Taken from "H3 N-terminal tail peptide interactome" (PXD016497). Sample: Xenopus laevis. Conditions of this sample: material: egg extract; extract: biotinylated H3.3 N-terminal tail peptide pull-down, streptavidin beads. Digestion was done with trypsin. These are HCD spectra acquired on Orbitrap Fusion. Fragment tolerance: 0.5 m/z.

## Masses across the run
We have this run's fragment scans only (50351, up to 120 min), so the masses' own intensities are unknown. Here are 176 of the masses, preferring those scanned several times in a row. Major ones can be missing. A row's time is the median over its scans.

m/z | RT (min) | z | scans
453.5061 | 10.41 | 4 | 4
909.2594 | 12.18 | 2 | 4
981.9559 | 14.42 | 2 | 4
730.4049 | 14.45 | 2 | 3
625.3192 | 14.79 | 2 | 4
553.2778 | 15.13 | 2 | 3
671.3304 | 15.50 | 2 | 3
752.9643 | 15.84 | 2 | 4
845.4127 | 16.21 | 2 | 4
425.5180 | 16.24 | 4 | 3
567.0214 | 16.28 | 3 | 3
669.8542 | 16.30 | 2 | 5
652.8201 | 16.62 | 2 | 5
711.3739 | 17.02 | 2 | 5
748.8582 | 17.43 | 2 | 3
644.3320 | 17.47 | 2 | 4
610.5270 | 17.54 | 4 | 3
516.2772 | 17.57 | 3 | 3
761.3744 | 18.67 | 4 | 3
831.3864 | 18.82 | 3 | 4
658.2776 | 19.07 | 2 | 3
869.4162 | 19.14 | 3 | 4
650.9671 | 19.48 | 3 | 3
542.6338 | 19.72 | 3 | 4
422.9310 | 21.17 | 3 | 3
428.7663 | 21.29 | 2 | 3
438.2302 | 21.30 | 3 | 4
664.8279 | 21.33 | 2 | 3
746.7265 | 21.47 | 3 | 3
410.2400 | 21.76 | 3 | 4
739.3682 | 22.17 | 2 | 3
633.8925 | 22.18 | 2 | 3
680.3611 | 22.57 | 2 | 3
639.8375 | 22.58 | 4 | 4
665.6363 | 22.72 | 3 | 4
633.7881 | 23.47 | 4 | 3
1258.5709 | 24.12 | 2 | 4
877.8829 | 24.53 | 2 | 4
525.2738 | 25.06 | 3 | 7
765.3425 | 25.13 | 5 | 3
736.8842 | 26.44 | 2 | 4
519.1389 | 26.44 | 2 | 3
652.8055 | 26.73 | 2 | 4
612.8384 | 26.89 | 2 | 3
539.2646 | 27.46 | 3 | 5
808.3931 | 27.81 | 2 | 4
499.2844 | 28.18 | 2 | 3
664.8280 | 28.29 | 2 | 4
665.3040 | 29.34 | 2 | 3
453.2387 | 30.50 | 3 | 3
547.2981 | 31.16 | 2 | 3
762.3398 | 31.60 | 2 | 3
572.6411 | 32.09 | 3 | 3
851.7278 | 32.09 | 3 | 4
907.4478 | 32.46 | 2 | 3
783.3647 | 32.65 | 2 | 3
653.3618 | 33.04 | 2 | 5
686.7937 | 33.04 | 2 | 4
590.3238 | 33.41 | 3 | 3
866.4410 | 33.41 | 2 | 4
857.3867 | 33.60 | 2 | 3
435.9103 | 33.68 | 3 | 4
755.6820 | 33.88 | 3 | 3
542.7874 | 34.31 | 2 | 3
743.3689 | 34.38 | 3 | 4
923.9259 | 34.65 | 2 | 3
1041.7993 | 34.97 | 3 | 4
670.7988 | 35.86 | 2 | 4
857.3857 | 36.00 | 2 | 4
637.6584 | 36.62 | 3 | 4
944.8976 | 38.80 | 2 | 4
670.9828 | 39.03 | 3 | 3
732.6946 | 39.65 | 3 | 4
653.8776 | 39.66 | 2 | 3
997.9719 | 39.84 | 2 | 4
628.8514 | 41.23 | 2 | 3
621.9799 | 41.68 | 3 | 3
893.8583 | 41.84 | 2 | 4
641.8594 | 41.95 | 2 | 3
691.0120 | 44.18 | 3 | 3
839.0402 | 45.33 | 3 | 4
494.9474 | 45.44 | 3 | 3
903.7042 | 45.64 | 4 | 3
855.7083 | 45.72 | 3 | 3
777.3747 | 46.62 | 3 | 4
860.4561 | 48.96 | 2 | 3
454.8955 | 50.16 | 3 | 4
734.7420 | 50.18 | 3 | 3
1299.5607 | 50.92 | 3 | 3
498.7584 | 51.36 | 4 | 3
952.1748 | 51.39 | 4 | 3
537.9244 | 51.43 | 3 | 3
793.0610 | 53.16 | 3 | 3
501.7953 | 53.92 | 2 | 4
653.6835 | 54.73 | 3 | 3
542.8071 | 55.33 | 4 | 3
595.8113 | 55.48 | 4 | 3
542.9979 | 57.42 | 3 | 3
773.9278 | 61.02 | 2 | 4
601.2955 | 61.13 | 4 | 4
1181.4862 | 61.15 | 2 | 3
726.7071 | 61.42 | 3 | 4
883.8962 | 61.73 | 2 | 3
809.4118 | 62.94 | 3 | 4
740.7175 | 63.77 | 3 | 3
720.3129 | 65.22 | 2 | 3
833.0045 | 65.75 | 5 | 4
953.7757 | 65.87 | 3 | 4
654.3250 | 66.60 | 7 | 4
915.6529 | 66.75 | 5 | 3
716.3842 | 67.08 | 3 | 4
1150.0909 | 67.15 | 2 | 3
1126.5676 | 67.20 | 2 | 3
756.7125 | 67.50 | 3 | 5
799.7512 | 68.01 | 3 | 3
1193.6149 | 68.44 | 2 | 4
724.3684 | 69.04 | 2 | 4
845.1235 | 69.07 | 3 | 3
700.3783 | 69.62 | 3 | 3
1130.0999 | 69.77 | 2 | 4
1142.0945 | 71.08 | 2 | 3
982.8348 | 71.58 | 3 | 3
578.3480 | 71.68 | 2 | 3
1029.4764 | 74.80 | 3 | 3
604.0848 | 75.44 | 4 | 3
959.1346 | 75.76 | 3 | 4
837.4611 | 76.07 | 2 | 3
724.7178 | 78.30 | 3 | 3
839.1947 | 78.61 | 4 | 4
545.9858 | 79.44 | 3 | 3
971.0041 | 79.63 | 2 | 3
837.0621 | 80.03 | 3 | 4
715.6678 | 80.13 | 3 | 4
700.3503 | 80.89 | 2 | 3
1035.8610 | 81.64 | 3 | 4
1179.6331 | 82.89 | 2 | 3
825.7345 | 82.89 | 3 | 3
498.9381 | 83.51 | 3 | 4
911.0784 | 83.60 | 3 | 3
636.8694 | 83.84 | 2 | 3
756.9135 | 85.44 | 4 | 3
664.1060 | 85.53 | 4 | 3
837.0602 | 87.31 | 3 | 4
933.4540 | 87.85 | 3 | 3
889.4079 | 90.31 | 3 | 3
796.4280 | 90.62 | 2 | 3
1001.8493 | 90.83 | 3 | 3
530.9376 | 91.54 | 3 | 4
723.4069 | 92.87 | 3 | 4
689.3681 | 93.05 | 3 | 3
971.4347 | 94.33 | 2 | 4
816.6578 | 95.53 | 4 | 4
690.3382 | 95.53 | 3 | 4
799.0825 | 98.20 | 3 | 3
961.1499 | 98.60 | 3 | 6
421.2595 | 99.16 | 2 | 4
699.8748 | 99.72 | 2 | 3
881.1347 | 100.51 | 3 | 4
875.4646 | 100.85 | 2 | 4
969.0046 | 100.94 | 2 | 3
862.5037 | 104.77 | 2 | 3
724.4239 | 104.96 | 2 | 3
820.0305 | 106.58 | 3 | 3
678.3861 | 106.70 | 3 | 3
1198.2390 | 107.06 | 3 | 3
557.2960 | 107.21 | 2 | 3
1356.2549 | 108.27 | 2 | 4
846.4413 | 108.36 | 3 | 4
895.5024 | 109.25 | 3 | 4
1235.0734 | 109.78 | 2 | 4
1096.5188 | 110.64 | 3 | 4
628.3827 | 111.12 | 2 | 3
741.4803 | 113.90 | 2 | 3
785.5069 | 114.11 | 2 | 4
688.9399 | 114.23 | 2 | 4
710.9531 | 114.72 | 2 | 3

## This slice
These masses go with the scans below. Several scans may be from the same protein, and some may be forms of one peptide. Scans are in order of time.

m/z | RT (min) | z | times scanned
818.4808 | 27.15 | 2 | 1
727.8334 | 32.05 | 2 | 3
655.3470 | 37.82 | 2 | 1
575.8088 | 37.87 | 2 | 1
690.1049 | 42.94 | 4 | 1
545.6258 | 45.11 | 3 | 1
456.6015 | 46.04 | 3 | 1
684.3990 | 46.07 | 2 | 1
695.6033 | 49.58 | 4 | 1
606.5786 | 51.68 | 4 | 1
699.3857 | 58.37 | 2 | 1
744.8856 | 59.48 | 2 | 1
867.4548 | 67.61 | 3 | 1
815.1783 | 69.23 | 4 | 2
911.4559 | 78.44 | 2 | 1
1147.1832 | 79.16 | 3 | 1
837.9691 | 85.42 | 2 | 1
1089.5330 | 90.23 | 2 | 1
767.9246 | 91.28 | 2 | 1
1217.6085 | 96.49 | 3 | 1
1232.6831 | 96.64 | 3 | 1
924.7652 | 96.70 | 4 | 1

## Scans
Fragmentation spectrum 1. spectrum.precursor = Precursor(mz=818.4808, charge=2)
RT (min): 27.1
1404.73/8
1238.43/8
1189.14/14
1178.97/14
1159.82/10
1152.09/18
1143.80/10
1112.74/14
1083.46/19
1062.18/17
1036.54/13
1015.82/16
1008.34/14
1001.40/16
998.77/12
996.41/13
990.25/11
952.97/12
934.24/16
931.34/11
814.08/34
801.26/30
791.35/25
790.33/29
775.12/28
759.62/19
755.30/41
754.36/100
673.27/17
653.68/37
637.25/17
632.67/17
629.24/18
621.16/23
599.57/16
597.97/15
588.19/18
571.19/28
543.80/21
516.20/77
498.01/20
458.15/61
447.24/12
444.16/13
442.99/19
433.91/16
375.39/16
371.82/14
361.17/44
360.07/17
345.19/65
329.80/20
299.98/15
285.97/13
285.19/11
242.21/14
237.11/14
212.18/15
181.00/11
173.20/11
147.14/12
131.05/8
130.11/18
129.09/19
Matches: no peptide assigned

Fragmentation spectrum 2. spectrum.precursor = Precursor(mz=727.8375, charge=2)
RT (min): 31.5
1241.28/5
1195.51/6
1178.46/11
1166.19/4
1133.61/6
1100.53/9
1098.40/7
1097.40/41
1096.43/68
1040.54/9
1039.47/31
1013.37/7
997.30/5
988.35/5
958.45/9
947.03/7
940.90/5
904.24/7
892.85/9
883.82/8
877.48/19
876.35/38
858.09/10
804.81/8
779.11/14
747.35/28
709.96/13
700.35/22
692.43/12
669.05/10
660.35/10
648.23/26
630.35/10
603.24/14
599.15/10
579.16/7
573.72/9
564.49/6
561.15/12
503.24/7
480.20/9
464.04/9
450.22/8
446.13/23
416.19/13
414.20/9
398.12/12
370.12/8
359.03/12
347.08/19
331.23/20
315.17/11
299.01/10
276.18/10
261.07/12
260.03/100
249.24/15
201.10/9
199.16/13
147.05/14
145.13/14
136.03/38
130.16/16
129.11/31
Matches:
#1 SGDVGYEVSDVAEK (prob. 0.99)
Protein: Reticulon (Nogo, Q5JBS0)
Peak labels:
129.11	y_1-H2O
136.03	imm Y
145.13	b_2
147.05	y_1
260.03	b_3
276.18	y_2
347.08	y_3
359.03	b_4
398.12	b_5-H2O
416.19	b_5
446.13	y_4
561.15	b_6-H2O or y_5
579.16	b_6
648.23	y_6
747.35	y_7
876.35	y_8
877.48	y_8 13C
1039.47	y_9
1040.54	y_9 13C
1096.43	y_10
1097.40	y_10 13C
1178.46	y_11-NH3
1195.51	y_11

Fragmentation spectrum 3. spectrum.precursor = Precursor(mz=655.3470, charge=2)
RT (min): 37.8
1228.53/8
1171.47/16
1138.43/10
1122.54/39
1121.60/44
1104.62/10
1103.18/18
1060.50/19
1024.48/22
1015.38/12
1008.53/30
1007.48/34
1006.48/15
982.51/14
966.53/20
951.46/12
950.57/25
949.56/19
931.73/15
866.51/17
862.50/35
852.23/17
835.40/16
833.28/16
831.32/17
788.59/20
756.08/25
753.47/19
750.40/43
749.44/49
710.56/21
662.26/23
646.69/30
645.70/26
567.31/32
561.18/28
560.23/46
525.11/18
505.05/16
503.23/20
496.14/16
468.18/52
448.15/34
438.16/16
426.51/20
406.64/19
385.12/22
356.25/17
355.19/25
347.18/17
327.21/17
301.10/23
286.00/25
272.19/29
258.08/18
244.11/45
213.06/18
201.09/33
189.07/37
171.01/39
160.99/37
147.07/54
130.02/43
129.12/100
Matches:
#1 STN[Deamidated]GSLSTLTTVK (prob. 0.98)
Protein: Testin (tes, Q7ZXE9)
Peak labels:
129.12	y_1-H2O
147.07	y_1
160.99	a_2
171.01	b_2-H2O
189.07	b_2
286.00	b_3-H2O
347.18	y_3
448.15	b_5
662.26	y_6
749.44	y_7
862.50	y_8
949.56	y_9
1006.48	y_10
1121.60	y_11
1122.54	y_11 13C

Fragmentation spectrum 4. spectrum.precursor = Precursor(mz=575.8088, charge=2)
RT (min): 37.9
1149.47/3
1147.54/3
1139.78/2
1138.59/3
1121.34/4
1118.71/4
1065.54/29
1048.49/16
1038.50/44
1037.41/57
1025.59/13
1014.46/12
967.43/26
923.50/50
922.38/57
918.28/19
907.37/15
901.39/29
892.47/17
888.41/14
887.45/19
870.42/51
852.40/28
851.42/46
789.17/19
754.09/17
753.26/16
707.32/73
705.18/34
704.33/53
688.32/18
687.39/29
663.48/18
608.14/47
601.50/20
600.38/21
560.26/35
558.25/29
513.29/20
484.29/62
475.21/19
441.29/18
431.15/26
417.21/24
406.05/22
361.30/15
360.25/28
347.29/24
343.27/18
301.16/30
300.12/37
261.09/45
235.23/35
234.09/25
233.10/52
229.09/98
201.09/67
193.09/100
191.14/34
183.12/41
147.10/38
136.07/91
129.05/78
Matches:
#1 LDAFQTQLSK (prob. 0.99)
Protein: Proteasome activator complex subunit 1 (psme1.L, Q640X8)
Peak labels:
129.05	y_1-H2O
147.10	y_1
201.09	a_2
229.09	b_2
234.09	y_2
300.12	b_3
347.29	y_3
417.21	y_7-H2O 2+
475.21	y_4
558.25	b_5-NH3 or y_5-H2O
687.39	y_6-NH3
704.33	y_6
851.42	y_7
852.40	y_7 13C
922.38	y_8
1037.41	y_9
1038.50	y_9 13C

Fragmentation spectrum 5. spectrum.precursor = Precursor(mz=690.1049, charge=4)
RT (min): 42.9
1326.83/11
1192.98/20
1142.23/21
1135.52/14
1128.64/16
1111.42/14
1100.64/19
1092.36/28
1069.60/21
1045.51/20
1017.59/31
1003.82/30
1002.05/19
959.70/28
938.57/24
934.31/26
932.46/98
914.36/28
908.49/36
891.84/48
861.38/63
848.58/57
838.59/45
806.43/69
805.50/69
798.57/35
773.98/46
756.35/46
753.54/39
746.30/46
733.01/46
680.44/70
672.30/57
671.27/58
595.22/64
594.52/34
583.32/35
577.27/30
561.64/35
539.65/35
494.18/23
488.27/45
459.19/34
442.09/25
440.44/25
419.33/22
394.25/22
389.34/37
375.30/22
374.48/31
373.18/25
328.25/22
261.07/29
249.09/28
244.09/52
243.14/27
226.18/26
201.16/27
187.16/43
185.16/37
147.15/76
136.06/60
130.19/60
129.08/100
Matches:
#1 SLQHEPLPDKPVVNGTLADEENLNK (prob. 0.99)
Protein: Double-stranded RNA-binding protein Staufen homolog 1 (stau1.S, A0A8J1LZT1)
Peak labels:
129.08	y_1-H2O
147.15	y_1
201.16	b_2
243.14	y_2-H2O
261.07	y_2
488.27	y_4
577.27	b_5-H2O
595.22	b_5
671.27	b_12 2+
746.30	y_6
805.50	b_7
861.38	y_7
914.36	y_8-H2O
932.46	y_8
1017.59	b_9
1045.51	y_9
1128.64	b_10-NH3 or y_10-H2O
1135.52	b_21 2+
1192.98	b_22 2+
1326.83	y_24-H2O 2+

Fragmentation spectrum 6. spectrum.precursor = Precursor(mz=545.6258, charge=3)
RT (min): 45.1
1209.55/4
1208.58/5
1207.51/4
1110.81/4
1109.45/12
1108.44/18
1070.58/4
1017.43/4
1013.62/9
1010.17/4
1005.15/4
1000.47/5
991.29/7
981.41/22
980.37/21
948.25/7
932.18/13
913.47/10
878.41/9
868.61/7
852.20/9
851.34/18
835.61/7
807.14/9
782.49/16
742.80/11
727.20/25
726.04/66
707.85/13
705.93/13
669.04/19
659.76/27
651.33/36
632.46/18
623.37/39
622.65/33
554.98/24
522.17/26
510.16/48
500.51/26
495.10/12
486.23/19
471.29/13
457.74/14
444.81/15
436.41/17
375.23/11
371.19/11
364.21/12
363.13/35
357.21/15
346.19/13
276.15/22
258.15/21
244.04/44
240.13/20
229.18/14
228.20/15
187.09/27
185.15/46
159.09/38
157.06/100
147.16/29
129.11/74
Matches:
#1 ALDQVKEEVIFSEK (prob. 0.99)
Protein: Reticulon (Nogo, Q5JBS0)
Peak labels:
129.11	y_1-H2O
147.16	y_1
157.06	a_2
185.15	b_2
258.15	y_2-H2O
276.15	y_2
346.19	y_3-NH3
363.13	y_3
364.21	y_3 13C
510.16	y_4
522.17	y_13 3+
554.98	y_9 2+
623.37	y_5
726.04	y_12 2+
782.49	y_13 2+
851.34	y_7
852.20	y_7 13C
913.47	b_8
980.37	y_8
1108.44	y_9
1109.45	y_9 13C
1207.51	y_10

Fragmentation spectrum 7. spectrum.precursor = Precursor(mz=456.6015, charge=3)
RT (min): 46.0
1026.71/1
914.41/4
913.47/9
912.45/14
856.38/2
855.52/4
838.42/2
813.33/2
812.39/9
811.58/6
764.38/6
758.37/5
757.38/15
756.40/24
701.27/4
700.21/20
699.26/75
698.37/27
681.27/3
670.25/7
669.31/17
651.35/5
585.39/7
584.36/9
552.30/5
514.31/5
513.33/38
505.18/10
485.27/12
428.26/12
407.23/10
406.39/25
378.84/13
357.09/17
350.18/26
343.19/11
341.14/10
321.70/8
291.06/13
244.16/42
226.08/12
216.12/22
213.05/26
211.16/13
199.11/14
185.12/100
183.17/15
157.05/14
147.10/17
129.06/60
Matches:
#1 NEVLGVGDVKLPK (prob. 0.99)
Protein: Testin (tes, Q7ZXE9)
Peak labels:
129.06	y_1-H2O
147.10	y_1
216.12	a_2
226.08	b_2-H2O or y_2-H2O
244.16	y_2
341.14	y_6-H2O 2+
343.19	b_3
350.18	y_6 2+
357.09	y_3
378.84	y_7 2+
428.26	y_8 2+ or a_4
485.27	y_4
513.33	y_10 2+ or b_5
584.36	y_5
651.35	b_7-H2O
669.31	b_7
670.25	b_7 13C
699.26	y_6
700.21	y_6 13C
756.40	y_7
757.38	y_7 13C
855.52	y_8
856.38	y_8 13C
912.45	y_9
913.47	y_9 13C

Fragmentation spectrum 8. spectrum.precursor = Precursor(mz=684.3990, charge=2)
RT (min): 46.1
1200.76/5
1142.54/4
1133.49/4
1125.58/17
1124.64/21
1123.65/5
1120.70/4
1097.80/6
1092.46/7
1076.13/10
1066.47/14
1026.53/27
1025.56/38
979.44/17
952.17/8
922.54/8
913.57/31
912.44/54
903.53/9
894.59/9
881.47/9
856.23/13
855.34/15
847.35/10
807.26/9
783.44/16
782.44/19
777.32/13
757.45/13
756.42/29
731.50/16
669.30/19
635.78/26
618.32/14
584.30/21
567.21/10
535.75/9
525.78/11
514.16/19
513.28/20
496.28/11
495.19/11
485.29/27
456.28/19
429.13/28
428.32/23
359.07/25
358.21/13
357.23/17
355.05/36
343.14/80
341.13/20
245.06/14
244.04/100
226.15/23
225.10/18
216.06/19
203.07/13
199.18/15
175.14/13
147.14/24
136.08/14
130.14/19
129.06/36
The same neutral mass as scan 7, at another charge and at about the same time. The peaks in common include scan 7's b_3, b_7, y_1, y_3, y_4, y_5, y_7 and y_9.
Matches:
#1 NEVLGVGDVKLPK (prob. 0.99)
Protein: Testin (tes, Q7ZXE9)
Peak labels:
129.06	y_1-H2O
147.14	y_1
216.06	a_2
226.15	y_2-H2O
244.04	b_2 or y_2
343.14	b_3
357.23	y_3
428.32	y_8 2+ or a_4
456.28	b_4
485.29	y_4
495.19	b_5-H2O
513.28	b_5 or y_10 2+
584.30	y_5
669.30	b_7
756.42	y_7
757.45	y_7 13C
855.34	y_8 or a_9
912.44	y_9
913.57	y_9 13C
1025.56	y_10
1026.53	y_10 13C
1124.64	y_11
1125.58	y_11 13C

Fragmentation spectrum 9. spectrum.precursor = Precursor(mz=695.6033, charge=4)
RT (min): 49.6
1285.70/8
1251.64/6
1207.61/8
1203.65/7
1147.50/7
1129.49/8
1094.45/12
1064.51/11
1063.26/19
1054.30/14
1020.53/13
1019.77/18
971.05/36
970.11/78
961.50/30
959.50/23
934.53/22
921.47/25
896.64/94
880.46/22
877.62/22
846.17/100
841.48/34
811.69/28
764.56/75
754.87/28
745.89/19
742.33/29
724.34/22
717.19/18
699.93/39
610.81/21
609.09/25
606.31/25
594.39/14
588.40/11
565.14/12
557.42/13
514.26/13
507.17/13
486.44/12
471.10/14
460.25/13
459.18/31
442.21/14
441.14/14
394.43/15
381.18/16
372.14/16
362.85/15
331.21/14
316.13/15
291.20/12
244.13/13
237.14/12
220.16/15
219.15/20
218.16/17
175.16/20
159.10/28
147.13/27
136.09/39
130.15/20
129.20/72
Matches:
#1 KTGGDPVSVFTYEIRPGAEEQTQAAK (prob. 0.99)
Protein: N-terminal kinase-like protein (scyl1, Q561M0)
Peak labels:
129.20	y_1-H2O
136.09	imm Y
147.13	y_1
218.16	y_2
441.14	b_5-H2O
459.18	b_5
460.25	b_5 13C
699.93	y_13 2+
724.34	b_8-H2O
742.33	b_8
754.87	b_21 3+
764.56	y_14 2+
841.48	b_9
846.17	y_15 2+
896.64	y_16 2+
970.11	y_17 2+
1019.77	y_18 2+
1063.26	y_19 2+
1129.49	y_11
1285.70	y_12

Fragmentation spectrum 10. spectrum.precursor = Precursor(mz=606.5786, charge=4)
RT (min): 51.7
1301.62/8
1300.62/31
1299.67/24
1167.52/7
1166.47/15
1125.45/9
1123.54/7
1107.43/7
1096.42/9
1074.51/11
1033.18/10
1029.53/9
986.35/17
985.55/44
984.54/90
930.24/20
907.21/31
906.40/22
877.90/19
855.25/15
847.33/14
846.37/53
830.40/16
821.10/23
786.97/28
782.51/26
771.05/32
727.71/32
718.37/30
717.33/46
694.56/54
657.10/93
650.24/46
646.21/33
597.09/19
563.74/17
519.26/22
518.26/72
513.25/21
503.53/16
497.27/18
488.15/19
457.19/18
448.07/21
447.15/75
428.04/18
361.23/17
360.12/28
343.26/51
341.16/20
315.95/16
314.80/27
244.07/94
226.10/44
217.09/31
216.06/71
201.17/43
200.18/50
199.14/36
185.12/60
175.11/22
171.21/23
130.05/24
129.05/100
Against scan 7, the neutral mass is about 1055.50 Da heavier. Shared peaks include scan 7's b_3. Moved by the same mass, divided by the ion's charge: scan 7's y_2 to 1299.67 (y_13 here), y_6 2+ to 877.90 (y_17 2+ here), y_7 2+ to 906.40 (y_18 2+ here).
Matches:
#1 NEVLGVGDVKLPKEVEAQASGAGR (prob. 0.99)
Protein: Testin (tes, Q7ZXE9)
Peak labels:
175.11	y_1
216.06	a_2
226.10	b_2-H2O
244.07	b_2
343.26	b_3
360.12	y_4
447.15	y_5
448.07	y_5 13C
513.25	b_5
518.26	y_6
519.26	y_6 13C
646.21	y_7
650.24	y_13 2+
694.56	y_21 3+
717.33	y_8
727.71	y_22 3+
771.05	y_15 2+
846.37	y_9
847.33	y_9 13C
877.90	y_17 2+
906.40	y_18 2+
984.54	y_20 2+
1074.51	y_11
1096.42	b_22 2+
1107.43	b_11-NH3
1125.45	b_23 2+
1299.67	y_13

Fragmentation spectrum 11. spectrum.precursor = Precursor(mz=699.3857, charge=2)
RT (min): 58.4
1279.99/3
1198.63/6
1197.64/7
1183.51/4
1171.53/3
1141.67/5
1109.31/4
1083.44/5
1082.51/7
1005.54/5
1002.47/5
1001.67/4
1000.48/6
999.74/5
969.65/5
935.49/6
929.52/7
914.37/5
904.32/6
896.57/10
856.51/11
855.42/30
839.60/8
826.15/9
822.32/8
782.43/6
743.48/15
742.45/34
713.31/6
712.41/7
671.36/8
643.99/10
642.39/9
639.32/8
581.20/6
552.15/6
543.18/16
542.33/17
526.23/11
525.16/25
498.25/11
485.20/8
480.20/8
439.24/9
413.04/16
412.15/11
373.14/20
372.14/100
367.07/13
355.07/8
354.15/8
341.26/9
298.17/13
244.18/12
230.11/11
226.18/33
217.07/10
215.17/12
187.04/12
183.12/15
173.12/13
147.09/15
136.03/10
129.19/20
Matches:
#1 EADNLITVGIPQK (prob. 0.99)
Protein: Proteasome activator complex subunit 1 (psme1.L, Q640X8)
Peak labels:
147.09	y_1
173.12	a_2
183.12	b_2-H2O
298.17	b_3-H2O
354.15	y_3-H2O
372.14	y_3
373.14	y_3 13C
412.15	b_4-H2O
413.04	b_4-NH3
485.20	y_4
525.16	b_5-H2O
542.33	y_5
543.18	b_5
639.32	b_6-NH3
742.45	y_7
743.48	y_7 13C
855.42	y_8
1082.51	y_10
1083.44	y_10 13C
1197.64	y_11
1198.63	y_11 13C

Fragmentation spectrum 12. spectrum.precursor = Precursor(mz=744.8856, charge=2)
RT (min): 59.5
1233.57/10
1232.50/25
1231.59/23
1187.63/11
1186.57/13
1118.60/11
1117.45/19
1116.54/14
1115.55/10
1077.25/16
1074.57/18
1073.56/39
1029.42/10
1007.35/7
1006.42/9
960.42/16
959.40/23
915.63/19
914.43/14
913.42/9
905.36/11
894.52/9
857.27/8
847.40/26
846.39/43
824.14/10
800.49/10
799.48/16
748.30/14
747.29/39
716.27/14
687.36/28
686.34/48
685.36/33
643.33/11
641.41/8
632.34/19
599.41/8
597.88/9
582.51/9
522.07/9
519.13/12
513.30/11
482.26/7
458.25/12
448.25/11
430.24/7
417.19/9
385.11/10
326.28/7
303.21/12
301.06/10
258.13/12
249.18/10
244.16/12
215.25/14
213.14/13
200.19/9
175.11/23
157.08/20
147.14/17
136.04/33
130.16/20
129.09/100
Matches:
#1 QSSINLVDLAGSER (prob. 0.70)
#2 SSQLNLVDLAGSER (prob. 0.15)
Different peptides fit this precursor.
Peak labels under the best match:
157.08	y_1-H2O
175.11	y_1
303.21	b_3
430.24	y_4-H2O
448.25	y_4
513.30	b_5-NH3
519.13	y_5
632.34	y_6
643.33	b_6
747.29	y_7
748.30	y_7 13C
846.39	y_8
847.40	y_8 13C
857.27	b_8
959.40	y_9
960.42	y_9 13C
1073.56	y_10
1074.57	y_10 13C
1186.57	y_11
1187.63	y_11 13C

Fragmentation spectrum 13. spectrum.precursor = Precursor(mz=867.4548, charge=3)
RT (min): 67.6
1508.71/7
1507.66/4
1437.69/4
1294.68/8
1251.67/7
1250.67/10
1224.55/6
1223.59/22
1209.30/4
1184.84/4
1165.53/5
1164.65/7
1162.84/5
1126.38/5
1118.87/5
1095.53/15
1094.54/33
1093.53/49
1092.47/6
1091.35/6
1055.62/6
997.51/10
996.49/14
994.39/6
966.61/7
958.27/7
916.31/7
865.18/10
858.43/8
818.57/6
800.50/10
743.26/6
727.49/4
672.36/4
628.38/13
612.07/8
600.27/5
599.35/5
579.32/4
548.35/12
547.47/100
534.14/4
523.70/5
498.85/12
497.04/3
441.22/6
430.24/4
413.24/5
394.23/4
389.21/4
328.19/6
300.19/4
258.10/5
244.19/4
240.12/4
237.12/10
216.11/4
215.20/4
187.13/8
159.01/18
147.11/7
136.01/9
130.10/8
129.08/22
Matches:
#1 KDVSINTVTYEWAPPVQNQALAR (prob. 0.90)
Protein: Testin (tes, Q7ZXE9)
Peak labels:
136.01	imm Y
159.01	imm W
244.19	b_2
498.85	y_9 2+
547.47	y_10 2+
672.36	y_6
800.50	y_7
996.49	y_9
997.51	y_9 13C
1093.53	y_10
1094.54	y_10 13C
1164.65	y_11
1165.53	y_11 13C
1250.67	b_11
1251.67	b_11 13C
1507.66	b_13

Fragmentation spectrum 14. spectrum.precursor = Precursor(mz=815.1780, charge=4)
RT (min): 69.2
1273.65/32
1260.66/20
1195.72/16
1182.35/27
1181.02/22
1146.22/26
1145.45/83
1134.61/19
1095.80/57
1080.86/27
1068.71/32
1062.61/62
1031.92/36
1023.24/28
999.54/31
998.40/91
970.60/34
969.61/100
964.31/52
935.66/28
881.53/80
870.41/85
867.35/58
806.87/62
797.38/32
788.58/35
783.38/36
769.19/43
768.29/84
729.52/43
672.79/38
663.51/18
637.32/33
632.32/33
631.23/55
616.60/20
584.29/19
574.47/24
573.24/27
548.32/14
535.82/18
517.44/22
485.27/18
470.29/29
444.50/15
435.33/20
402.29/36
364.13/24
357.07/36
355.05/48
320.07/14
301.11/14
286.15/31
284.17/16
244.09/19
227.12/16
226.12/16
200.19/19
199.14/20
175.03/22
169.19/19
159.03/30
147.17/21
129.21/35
Matches:
#1 LIHALDERAQLWEGEQGDQVVSAQNPILK (prob. 0.99)
Protein: Serrate RNA effector molecule homolog B (srrt-b, Q6INH5)
Peak labels:
147.17	y_1
159.03	imm W
199.14	a_2
227.12	b_2
364.13	b_3
435.33	b_4
470.29	y_4
485.27	y_9 2+
548.32	b_5
584.29	y_5
663.51	b_6
783.38	y_7
788.58	b_13 2+
870.41	y_8
881.53	b_15 2+
969.61	y_9
970.60	y_9 13C
1031.92	b_18 2+
1068.71	y_10
1095.80	b_19 2+
1145.45	b_20 2+
1260.66	b_11
1273.65	b_23 2+

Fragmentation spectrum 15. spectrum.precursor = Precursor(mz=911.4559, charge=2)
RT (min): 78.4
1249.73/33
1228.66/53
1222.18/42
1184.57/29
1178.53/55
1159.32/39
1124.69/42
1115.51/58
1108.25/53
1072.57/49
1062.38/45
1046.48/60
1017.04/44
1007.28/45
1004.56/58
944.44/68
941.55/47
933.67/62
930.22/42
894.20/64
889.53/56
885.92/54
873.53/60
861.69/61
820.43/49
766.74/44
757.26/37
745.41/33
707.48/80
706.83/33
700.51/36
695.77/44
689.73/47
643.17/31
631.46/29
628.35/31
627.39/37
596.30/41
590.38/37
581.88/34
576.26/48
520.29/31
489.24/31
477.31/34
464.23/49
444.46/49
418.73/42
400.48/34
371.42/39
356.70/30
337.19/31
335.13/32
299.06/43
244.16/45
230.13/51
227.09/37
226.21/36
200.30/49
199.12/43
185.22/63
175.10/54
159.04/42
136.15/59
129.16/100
Matches:
#1 IAEGFNDAALIMVDNTK (prob. 0.99)
Protein: MPN domain-containing protein (XELAEV_18022678mg, A0A974D2V8)
Peak labels:
129.16	y_1-H2O
185.22	b_2
371.42	b_4
477.31	y_4
576.26	y_5
707.48	y_6
820.43	y_7
889.53	b_9
933.67	y_8
1004.56	y_9
1115.51	b_11

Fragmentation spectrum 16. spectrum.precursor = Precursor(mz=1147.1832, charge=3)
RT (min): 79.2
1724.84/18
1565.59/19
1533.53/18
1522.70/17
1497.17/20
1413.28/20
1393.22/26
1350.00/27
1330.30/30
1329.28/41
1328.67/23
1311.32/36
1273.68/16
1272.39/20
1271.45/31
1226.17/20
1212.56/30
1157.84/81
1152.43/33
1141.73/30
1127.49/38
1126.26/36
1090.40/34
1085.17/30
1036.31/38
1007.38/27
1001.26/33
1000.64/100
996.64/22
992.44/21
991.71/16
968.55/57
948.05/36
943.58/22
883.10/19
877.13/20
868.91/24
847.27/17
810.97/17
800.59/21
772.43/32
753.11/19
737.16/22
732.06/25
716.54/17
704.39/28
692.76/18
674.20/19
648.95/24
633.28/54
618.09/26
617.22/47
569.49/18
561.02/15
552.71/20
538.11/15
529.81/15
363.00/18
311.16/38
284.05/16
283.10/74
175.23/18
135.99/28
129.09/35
Matches:
#1 YFSGEEADDIALEPEMGKDAYTFQVPNM[Oxidation]QK (prob. 0.85)
#2 YFSGEEADDIALEPEM[Oxidation]GKDAYTFQVPNMQK (prob. 0.05)
Same sequence; the site is what is uncertain.
Protein: Importin subunit alpha-5 (kpna1, P52170)
Peak labels under the best match:
129.09	y_1-H2O
135.99	imm Y
283.10	a_2
311.16	b_2
633.28	y_5
991.71	y_17-H2O 2+ or b_18 2+
1000.64	y_17 2+
1007.38	y_8
1085.17	b_20 2+
1127.49	b_10
1271.45	y_10 or y_22 2+
1311.32	b_12
1328.67	y_23 2+
1565.59	y_28 2+

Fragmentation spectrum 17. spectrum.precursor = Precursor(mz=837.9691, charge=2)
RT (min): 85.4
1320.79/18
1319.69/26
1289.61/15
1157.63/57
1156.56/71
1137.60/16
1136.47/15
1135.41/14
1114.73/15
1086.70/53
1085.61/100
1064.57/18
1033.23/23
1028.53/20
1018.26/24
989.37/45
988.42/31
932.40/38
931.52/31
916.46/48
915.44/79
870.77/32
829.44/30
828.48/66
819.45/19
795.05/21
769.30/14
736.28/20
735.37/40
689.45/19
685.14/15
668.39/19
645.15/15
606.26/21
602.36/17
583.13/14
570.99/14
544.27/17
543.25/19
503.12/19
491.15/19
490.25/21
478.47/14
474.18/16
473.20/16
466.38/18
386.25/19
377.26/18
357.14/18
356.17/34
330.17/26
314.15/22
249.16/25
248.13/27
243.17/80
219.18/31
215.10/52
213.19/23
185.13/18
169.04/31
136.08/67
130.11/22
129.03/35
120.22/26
Matches:
#1 ELLYAGISPTADAILK (prob. 0.90)
Protein: Double-stranded RNA-binding protein Staufen homolog 1 (stau1.S, A0A8J1LZT1)
Peak labels:
129.03	y_1-H2O
136.08	imm Y
215.10	a_2
243.17	b_2
356.17	b_3
543.25	y_11 2+
819.45	a_8
828.48	y_8
915.44	y_9
916.46	y_9 13C
1028.53	y_10
1085.61	y_11
1086.70	y_11 13C
1156.56	y_12
1157.63	y_12 13C
1319.69	y_13
1320.79	y_13 13C

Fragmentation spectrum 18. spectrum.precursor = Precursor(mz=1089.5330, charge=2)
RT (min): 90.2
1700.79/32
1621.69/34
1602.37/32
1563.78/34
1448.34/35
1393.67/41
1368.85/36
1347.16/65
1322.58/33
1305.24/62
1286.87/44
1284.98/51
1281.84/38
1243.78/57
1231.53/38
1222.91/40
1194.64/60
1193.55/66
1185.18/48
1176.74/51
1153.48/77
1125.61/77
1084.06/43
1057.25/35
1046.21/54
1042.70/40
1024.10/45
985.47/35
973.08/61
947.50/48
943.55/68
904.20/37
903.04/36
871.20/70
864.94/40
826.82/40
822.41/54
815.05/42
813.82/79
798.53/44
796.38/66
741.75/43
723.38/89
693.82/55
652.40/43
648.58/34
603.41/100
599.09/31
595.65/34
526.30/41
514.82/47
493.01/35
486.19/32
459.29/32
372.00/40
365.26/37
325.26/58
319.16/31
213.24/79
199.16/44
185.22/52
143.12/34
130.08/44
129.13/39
Matches:
#1 VLAASDLDAEEEIVAGEFGSR (prob. 0.99)
Protein: General transcription and DNA repair factor IIH helicase/translocase subunit XPB (ercc3.L, A0A1L8EVD2)
Peak labels:
185.22	a_2
213.24	b_2
319.16	y_3
652.40	y_6 or b_7-H2O
723.38	y_7
822.41	y_8
985.47	b_10
1193.55	y_11
1194.64	y_11 13C
1322.58	y_12
1393.67	y_13
1621.69	y_15

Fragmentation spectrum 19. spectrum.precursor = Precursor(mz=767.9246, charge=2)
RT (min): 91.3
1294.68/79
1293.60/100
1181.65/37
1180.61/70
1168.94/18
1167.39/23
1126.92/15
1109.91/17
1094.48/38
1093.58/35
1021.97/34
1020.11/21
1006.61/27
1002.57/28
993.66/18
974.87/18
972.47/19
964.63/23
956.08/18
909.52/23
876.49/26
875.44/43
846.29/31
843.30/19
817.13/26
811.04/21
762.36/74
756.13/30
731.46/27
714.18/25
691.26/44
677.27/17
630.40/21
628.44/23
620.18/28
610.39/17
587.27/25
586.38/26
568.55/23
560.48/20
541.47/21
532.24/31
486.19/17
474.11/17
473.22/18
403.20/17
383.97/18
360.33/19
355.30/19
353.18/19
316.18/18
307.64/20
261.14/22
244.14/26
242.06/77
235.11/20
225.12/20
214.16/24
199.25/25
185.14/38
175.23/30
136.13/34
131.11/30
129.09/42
Matches:
#1 IQLSSMIAAFQVAR (prob. 0.99)
Protein: Activator 1 subunit 5 (rfc5.S, Q6GQ59)
Peak labels:
175.23	y_1
214.16	a_2
225.12	b_2-NH3
242.06	b_2
355.30	b_3
473.22	y_4
620.18	y_5
691.26	y_6
762.36	y_7
875.44	y_8
876.49	y_8 13C
1006.61	y_9
1093.58	y_10
1180.61	y_11
1181.65	y_11 13C
1293.60	y_12
1294.68	y_12 13C

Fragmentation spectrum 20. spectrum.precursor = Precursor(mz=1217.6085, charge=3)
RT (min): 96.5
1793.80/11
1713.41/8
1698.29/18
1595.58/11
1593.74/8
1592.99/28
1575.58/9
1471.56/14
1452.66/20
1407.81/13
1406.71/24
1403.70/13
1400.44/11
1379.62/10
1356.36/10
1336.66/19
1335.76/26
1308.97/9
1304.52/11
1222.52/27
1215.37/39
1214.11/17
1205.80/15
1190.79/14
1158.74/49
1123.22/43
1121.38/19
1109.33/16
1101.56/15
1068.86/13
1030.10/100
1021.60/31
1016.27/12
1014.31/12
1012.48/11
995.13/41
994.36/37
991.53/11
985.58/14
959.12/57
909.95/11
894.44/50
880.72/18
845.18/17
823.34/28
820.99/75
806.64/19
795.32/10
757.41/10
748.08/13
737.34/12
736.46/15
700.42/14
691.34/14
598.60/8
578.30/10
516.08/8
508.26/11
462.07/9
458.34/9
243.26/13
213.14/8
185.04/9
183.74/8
Matches:
#1 LVEFLSRHDNSTLQFEAAWALTNIASGTSDQTK (prob. 0.90)
Protein: Importin subunit alpha-5 (kpna1, P52170)
Peak labels:
185.04	a_2
213.14	b_2
578.30	y_5
700.42	b_12 2+
736.46	y_7
820.99	b_14 2+
823.34	y_8
894.44	y_9
959.12	b_16 2+
985.58	b_17-H2O 2+ or b_27-H2O 3+
994.36	b_17 2+
1030.10	b_18 2+
1121.38	y_11
1123.22	b_19 2+
1158.74	b_20 2+
1215.37	b_21 2+
1222.52	y_12
1335.76	y_13
1336.66	y_13 13C
1379.62	b_24 2+
1403.70	y_26 2+
1406.71	y_14
1407.81	y_14 13C
1592.99	y_15

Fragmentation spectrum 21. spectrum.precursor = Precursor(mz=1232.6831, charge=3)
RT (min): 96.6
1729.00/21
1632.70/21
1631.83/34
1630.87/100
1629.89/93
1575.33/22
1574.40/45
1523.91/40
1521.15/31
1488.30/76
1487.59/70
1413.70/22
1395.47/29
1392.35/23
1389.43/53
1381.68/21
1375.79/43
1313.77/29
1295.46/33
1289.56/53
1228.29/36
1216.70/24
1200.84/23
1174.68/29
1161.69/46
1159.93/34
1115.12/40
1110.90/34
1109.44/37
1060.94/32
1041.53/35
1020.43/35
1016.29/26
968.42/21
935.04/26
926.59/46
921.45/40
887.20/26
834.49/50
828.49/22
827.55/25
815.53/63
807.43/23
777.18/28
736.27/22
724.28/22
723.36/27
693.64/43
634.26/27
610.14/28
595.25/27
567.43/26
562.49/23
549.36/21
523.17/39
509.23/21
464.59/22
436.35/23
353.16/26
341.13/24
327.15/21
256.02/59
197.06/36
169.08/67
Matches:
#1 SAPVPVTAPTPAVSVPSPAVAAVPSGVFTDVPISNIRK (prob. 0.90)
Protein: Dihydrolipoamide acetyltransferase component of pyruvate dehydrogenase complex (XELAEV_18000304mg, A0A974BQI0)
Peak labels:
256.02	b_3
327.15	a_4
634.26	b_7-H2O
723.36	b_8
815.53	y_15 2+
827.55	y_7
921.45	b_10
926.59	y_8
1041.53	y_9
1161.69	y_23 2+
1289.56	y_11
1487.59	y_30 2+
1629.89	y_15
1630.87	y_15 13C
1729.00	y_16

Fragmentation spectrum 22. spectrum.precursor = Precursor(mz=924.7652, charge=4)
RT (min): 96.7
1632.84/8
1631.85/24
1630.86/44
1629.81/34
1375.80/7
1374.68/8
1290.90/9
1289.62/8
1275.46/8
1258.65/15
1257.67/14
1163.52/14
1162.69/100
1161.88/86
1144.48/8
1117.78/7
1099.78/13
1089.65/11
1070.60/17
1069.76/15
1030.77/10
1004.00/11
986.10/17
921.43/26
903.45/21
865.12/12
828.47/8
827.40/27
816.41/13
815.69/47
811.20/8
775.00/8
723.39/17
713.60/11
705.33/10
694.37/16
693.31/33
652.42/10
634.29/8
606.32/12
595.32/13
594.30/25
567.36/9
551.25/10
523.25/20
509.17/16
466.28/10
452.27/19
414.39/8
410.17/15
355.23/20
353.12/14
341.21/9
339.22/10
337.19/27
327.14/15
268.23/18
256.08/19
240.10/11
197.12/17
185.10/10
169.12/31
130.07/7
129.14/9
The same neutral mass as scan 21, at another charge and at about the same time. The peaks in common include scan 21's b_3, b_8, b_10, y_7, y_11, y_15, y_15 2+ and y_23 2+.
Matches:
#1 SAPVPVTAPTPAVSVPSPAVAAVPSGVFTDVPISNIRK (prob. 0.90)
Protein: Dihydrolipoamide acetyltransferase component of pyruvate dehydrogenase complex (XELAEV_18000304mg, A0A974BQI0)
Peak labels:
256.08	b_3
337.19	b_4-H2O
355.23	b_4
414.39	y_7 2+
452.27	b_5
523.25	a_6
551.25	b_6
634.29	b_7-H2O
652.42	b_7
705.33	b_8-H2O
713.60	y_21 3+
723.39	b_8
775.00	y_23 3+
815.69	y_15 2+
827.40	y_7
828.47	y_7 13C
865.12	y_16 2+
903.45	b_10-H2O
921.43	b_10
1069.76	y_21 2+
1089.65	b_12
1161.88	y_23 2+
1257.67	b_14-H2O
1275.46	b_14
1289.62	y_11
1374.68	b_15
1375.80	b_15 13C
1629.81	y_15

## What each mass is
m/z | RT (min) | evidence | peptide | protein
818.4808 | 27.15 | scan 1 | unknown | -
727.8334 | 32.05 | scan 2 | SGDVGYEVSDVAEK | Nogo
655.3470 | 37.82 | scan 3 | STN[Deamidated]GSLSTLTTVK | tes
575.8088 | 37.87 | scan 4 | LDAFQTQLSK | psme1.L
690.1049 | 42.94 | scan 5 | SLQHEPLPDKPVVNGTLADEENLNK | stau1.S
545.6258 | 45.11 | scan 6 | ALDQVKEEVIFSEK | Nogo
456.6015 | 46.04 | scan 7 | NEVLGVGDVKLPK | tes
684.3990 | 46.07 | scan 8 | NEVLGVGDVKLPK | tes
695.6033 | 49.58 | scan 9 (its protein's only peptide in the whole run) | KTGGDPVSVFTYEIRPGAEEQTQAAK | scyl1 (rests on one peptide)
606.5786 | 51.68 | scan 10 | NEVLGVGDVKLPKEVEAQASGAGR | tes
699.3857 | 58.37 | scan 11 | EADNLITVGIPQK | psme1.L
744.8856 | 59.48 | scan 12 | QSSINLVDLAGSER (uncertain) | -
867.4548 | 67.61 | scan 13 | KDVSINTVTYEWAPPVQNQALAR | tes
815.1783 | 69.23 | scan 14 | LIHALDERAQLWEGEQGDQVVSAQNPILK | srrt-b
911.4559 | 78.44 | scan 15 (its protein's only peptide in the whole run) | IAEGFNDAALIMVDNTK | MPN domain-containing protein (A0A974D2V8) (rests on one peptide)
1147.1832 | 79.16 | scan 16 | YFSGEEADDIALEPEMGKDAYTFQVPNM[Oxidation]QK (site uncertain) | kpna1
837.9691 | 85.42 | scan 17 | ELLYAGISPTADAILK | stau1.S
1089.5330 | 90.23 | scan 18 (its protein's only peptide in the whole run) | VLAASDLDAEEEIVAGEFGSR | ercc3.L (rests on one peptide)
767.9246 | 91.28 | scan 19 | IQLSSMIAAFQVAR | rfc5.S
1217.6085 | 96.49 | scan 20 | LVEFLSRHDNSTLQFEAAWALTNIASGTSDQTK | kpna1
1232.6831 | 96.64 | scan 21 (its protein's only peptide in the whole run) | SAPVPVTAPTPAVSVPSPAVAAVPSGVFTDVPISNIRK | Dihydrolipoamide acetyltransferase component of pyruvate dehydrogenase complex (A0A974BQI0) (rests on one peptide)
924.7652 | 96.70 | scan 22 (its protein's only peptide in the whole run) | SAPVPVTAPTPAVSVPSPAVAAVPSGVFTDVPISNIRK | Dihydrolipoamide acetyltransferase component of pyruvate dehydrogenase complex (A0A974BQI0) (rests on one peptide)

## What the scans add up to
- Scans 2 and 6: 2 peptides of Reticulon (Nogo, Q5JBS0). These scans cover residues 227-240 and 305-318 of its 1043 residues.
- Scans 3, 7, 8, 10 and 13: 4 peptides of Testin (tes, Q7ZXE9). These scans cover residues 102-124 and 184-220 of its 422 residues.
- Scans 4 and 11: 2 peptides of Proteasome activator complex subunit 1 (psme1.L, Q640X8). These scans cover residues 24-36 and 162-171 of its 244 residues.
- Scans 5 and 17: 2 peptides of Double-stranded RNA-binding protein Staufen homolog 1 (stau1.S, A0A8J1LZT1). These scans cover residues 277-301 and 575-590 of its 713 residues.
- Scans 16 and 20: 2 peptides of Importin subunit alpha-5 (kpna1, P52170). These scans cover residues 121-153 and 488-517 of its 522 residues.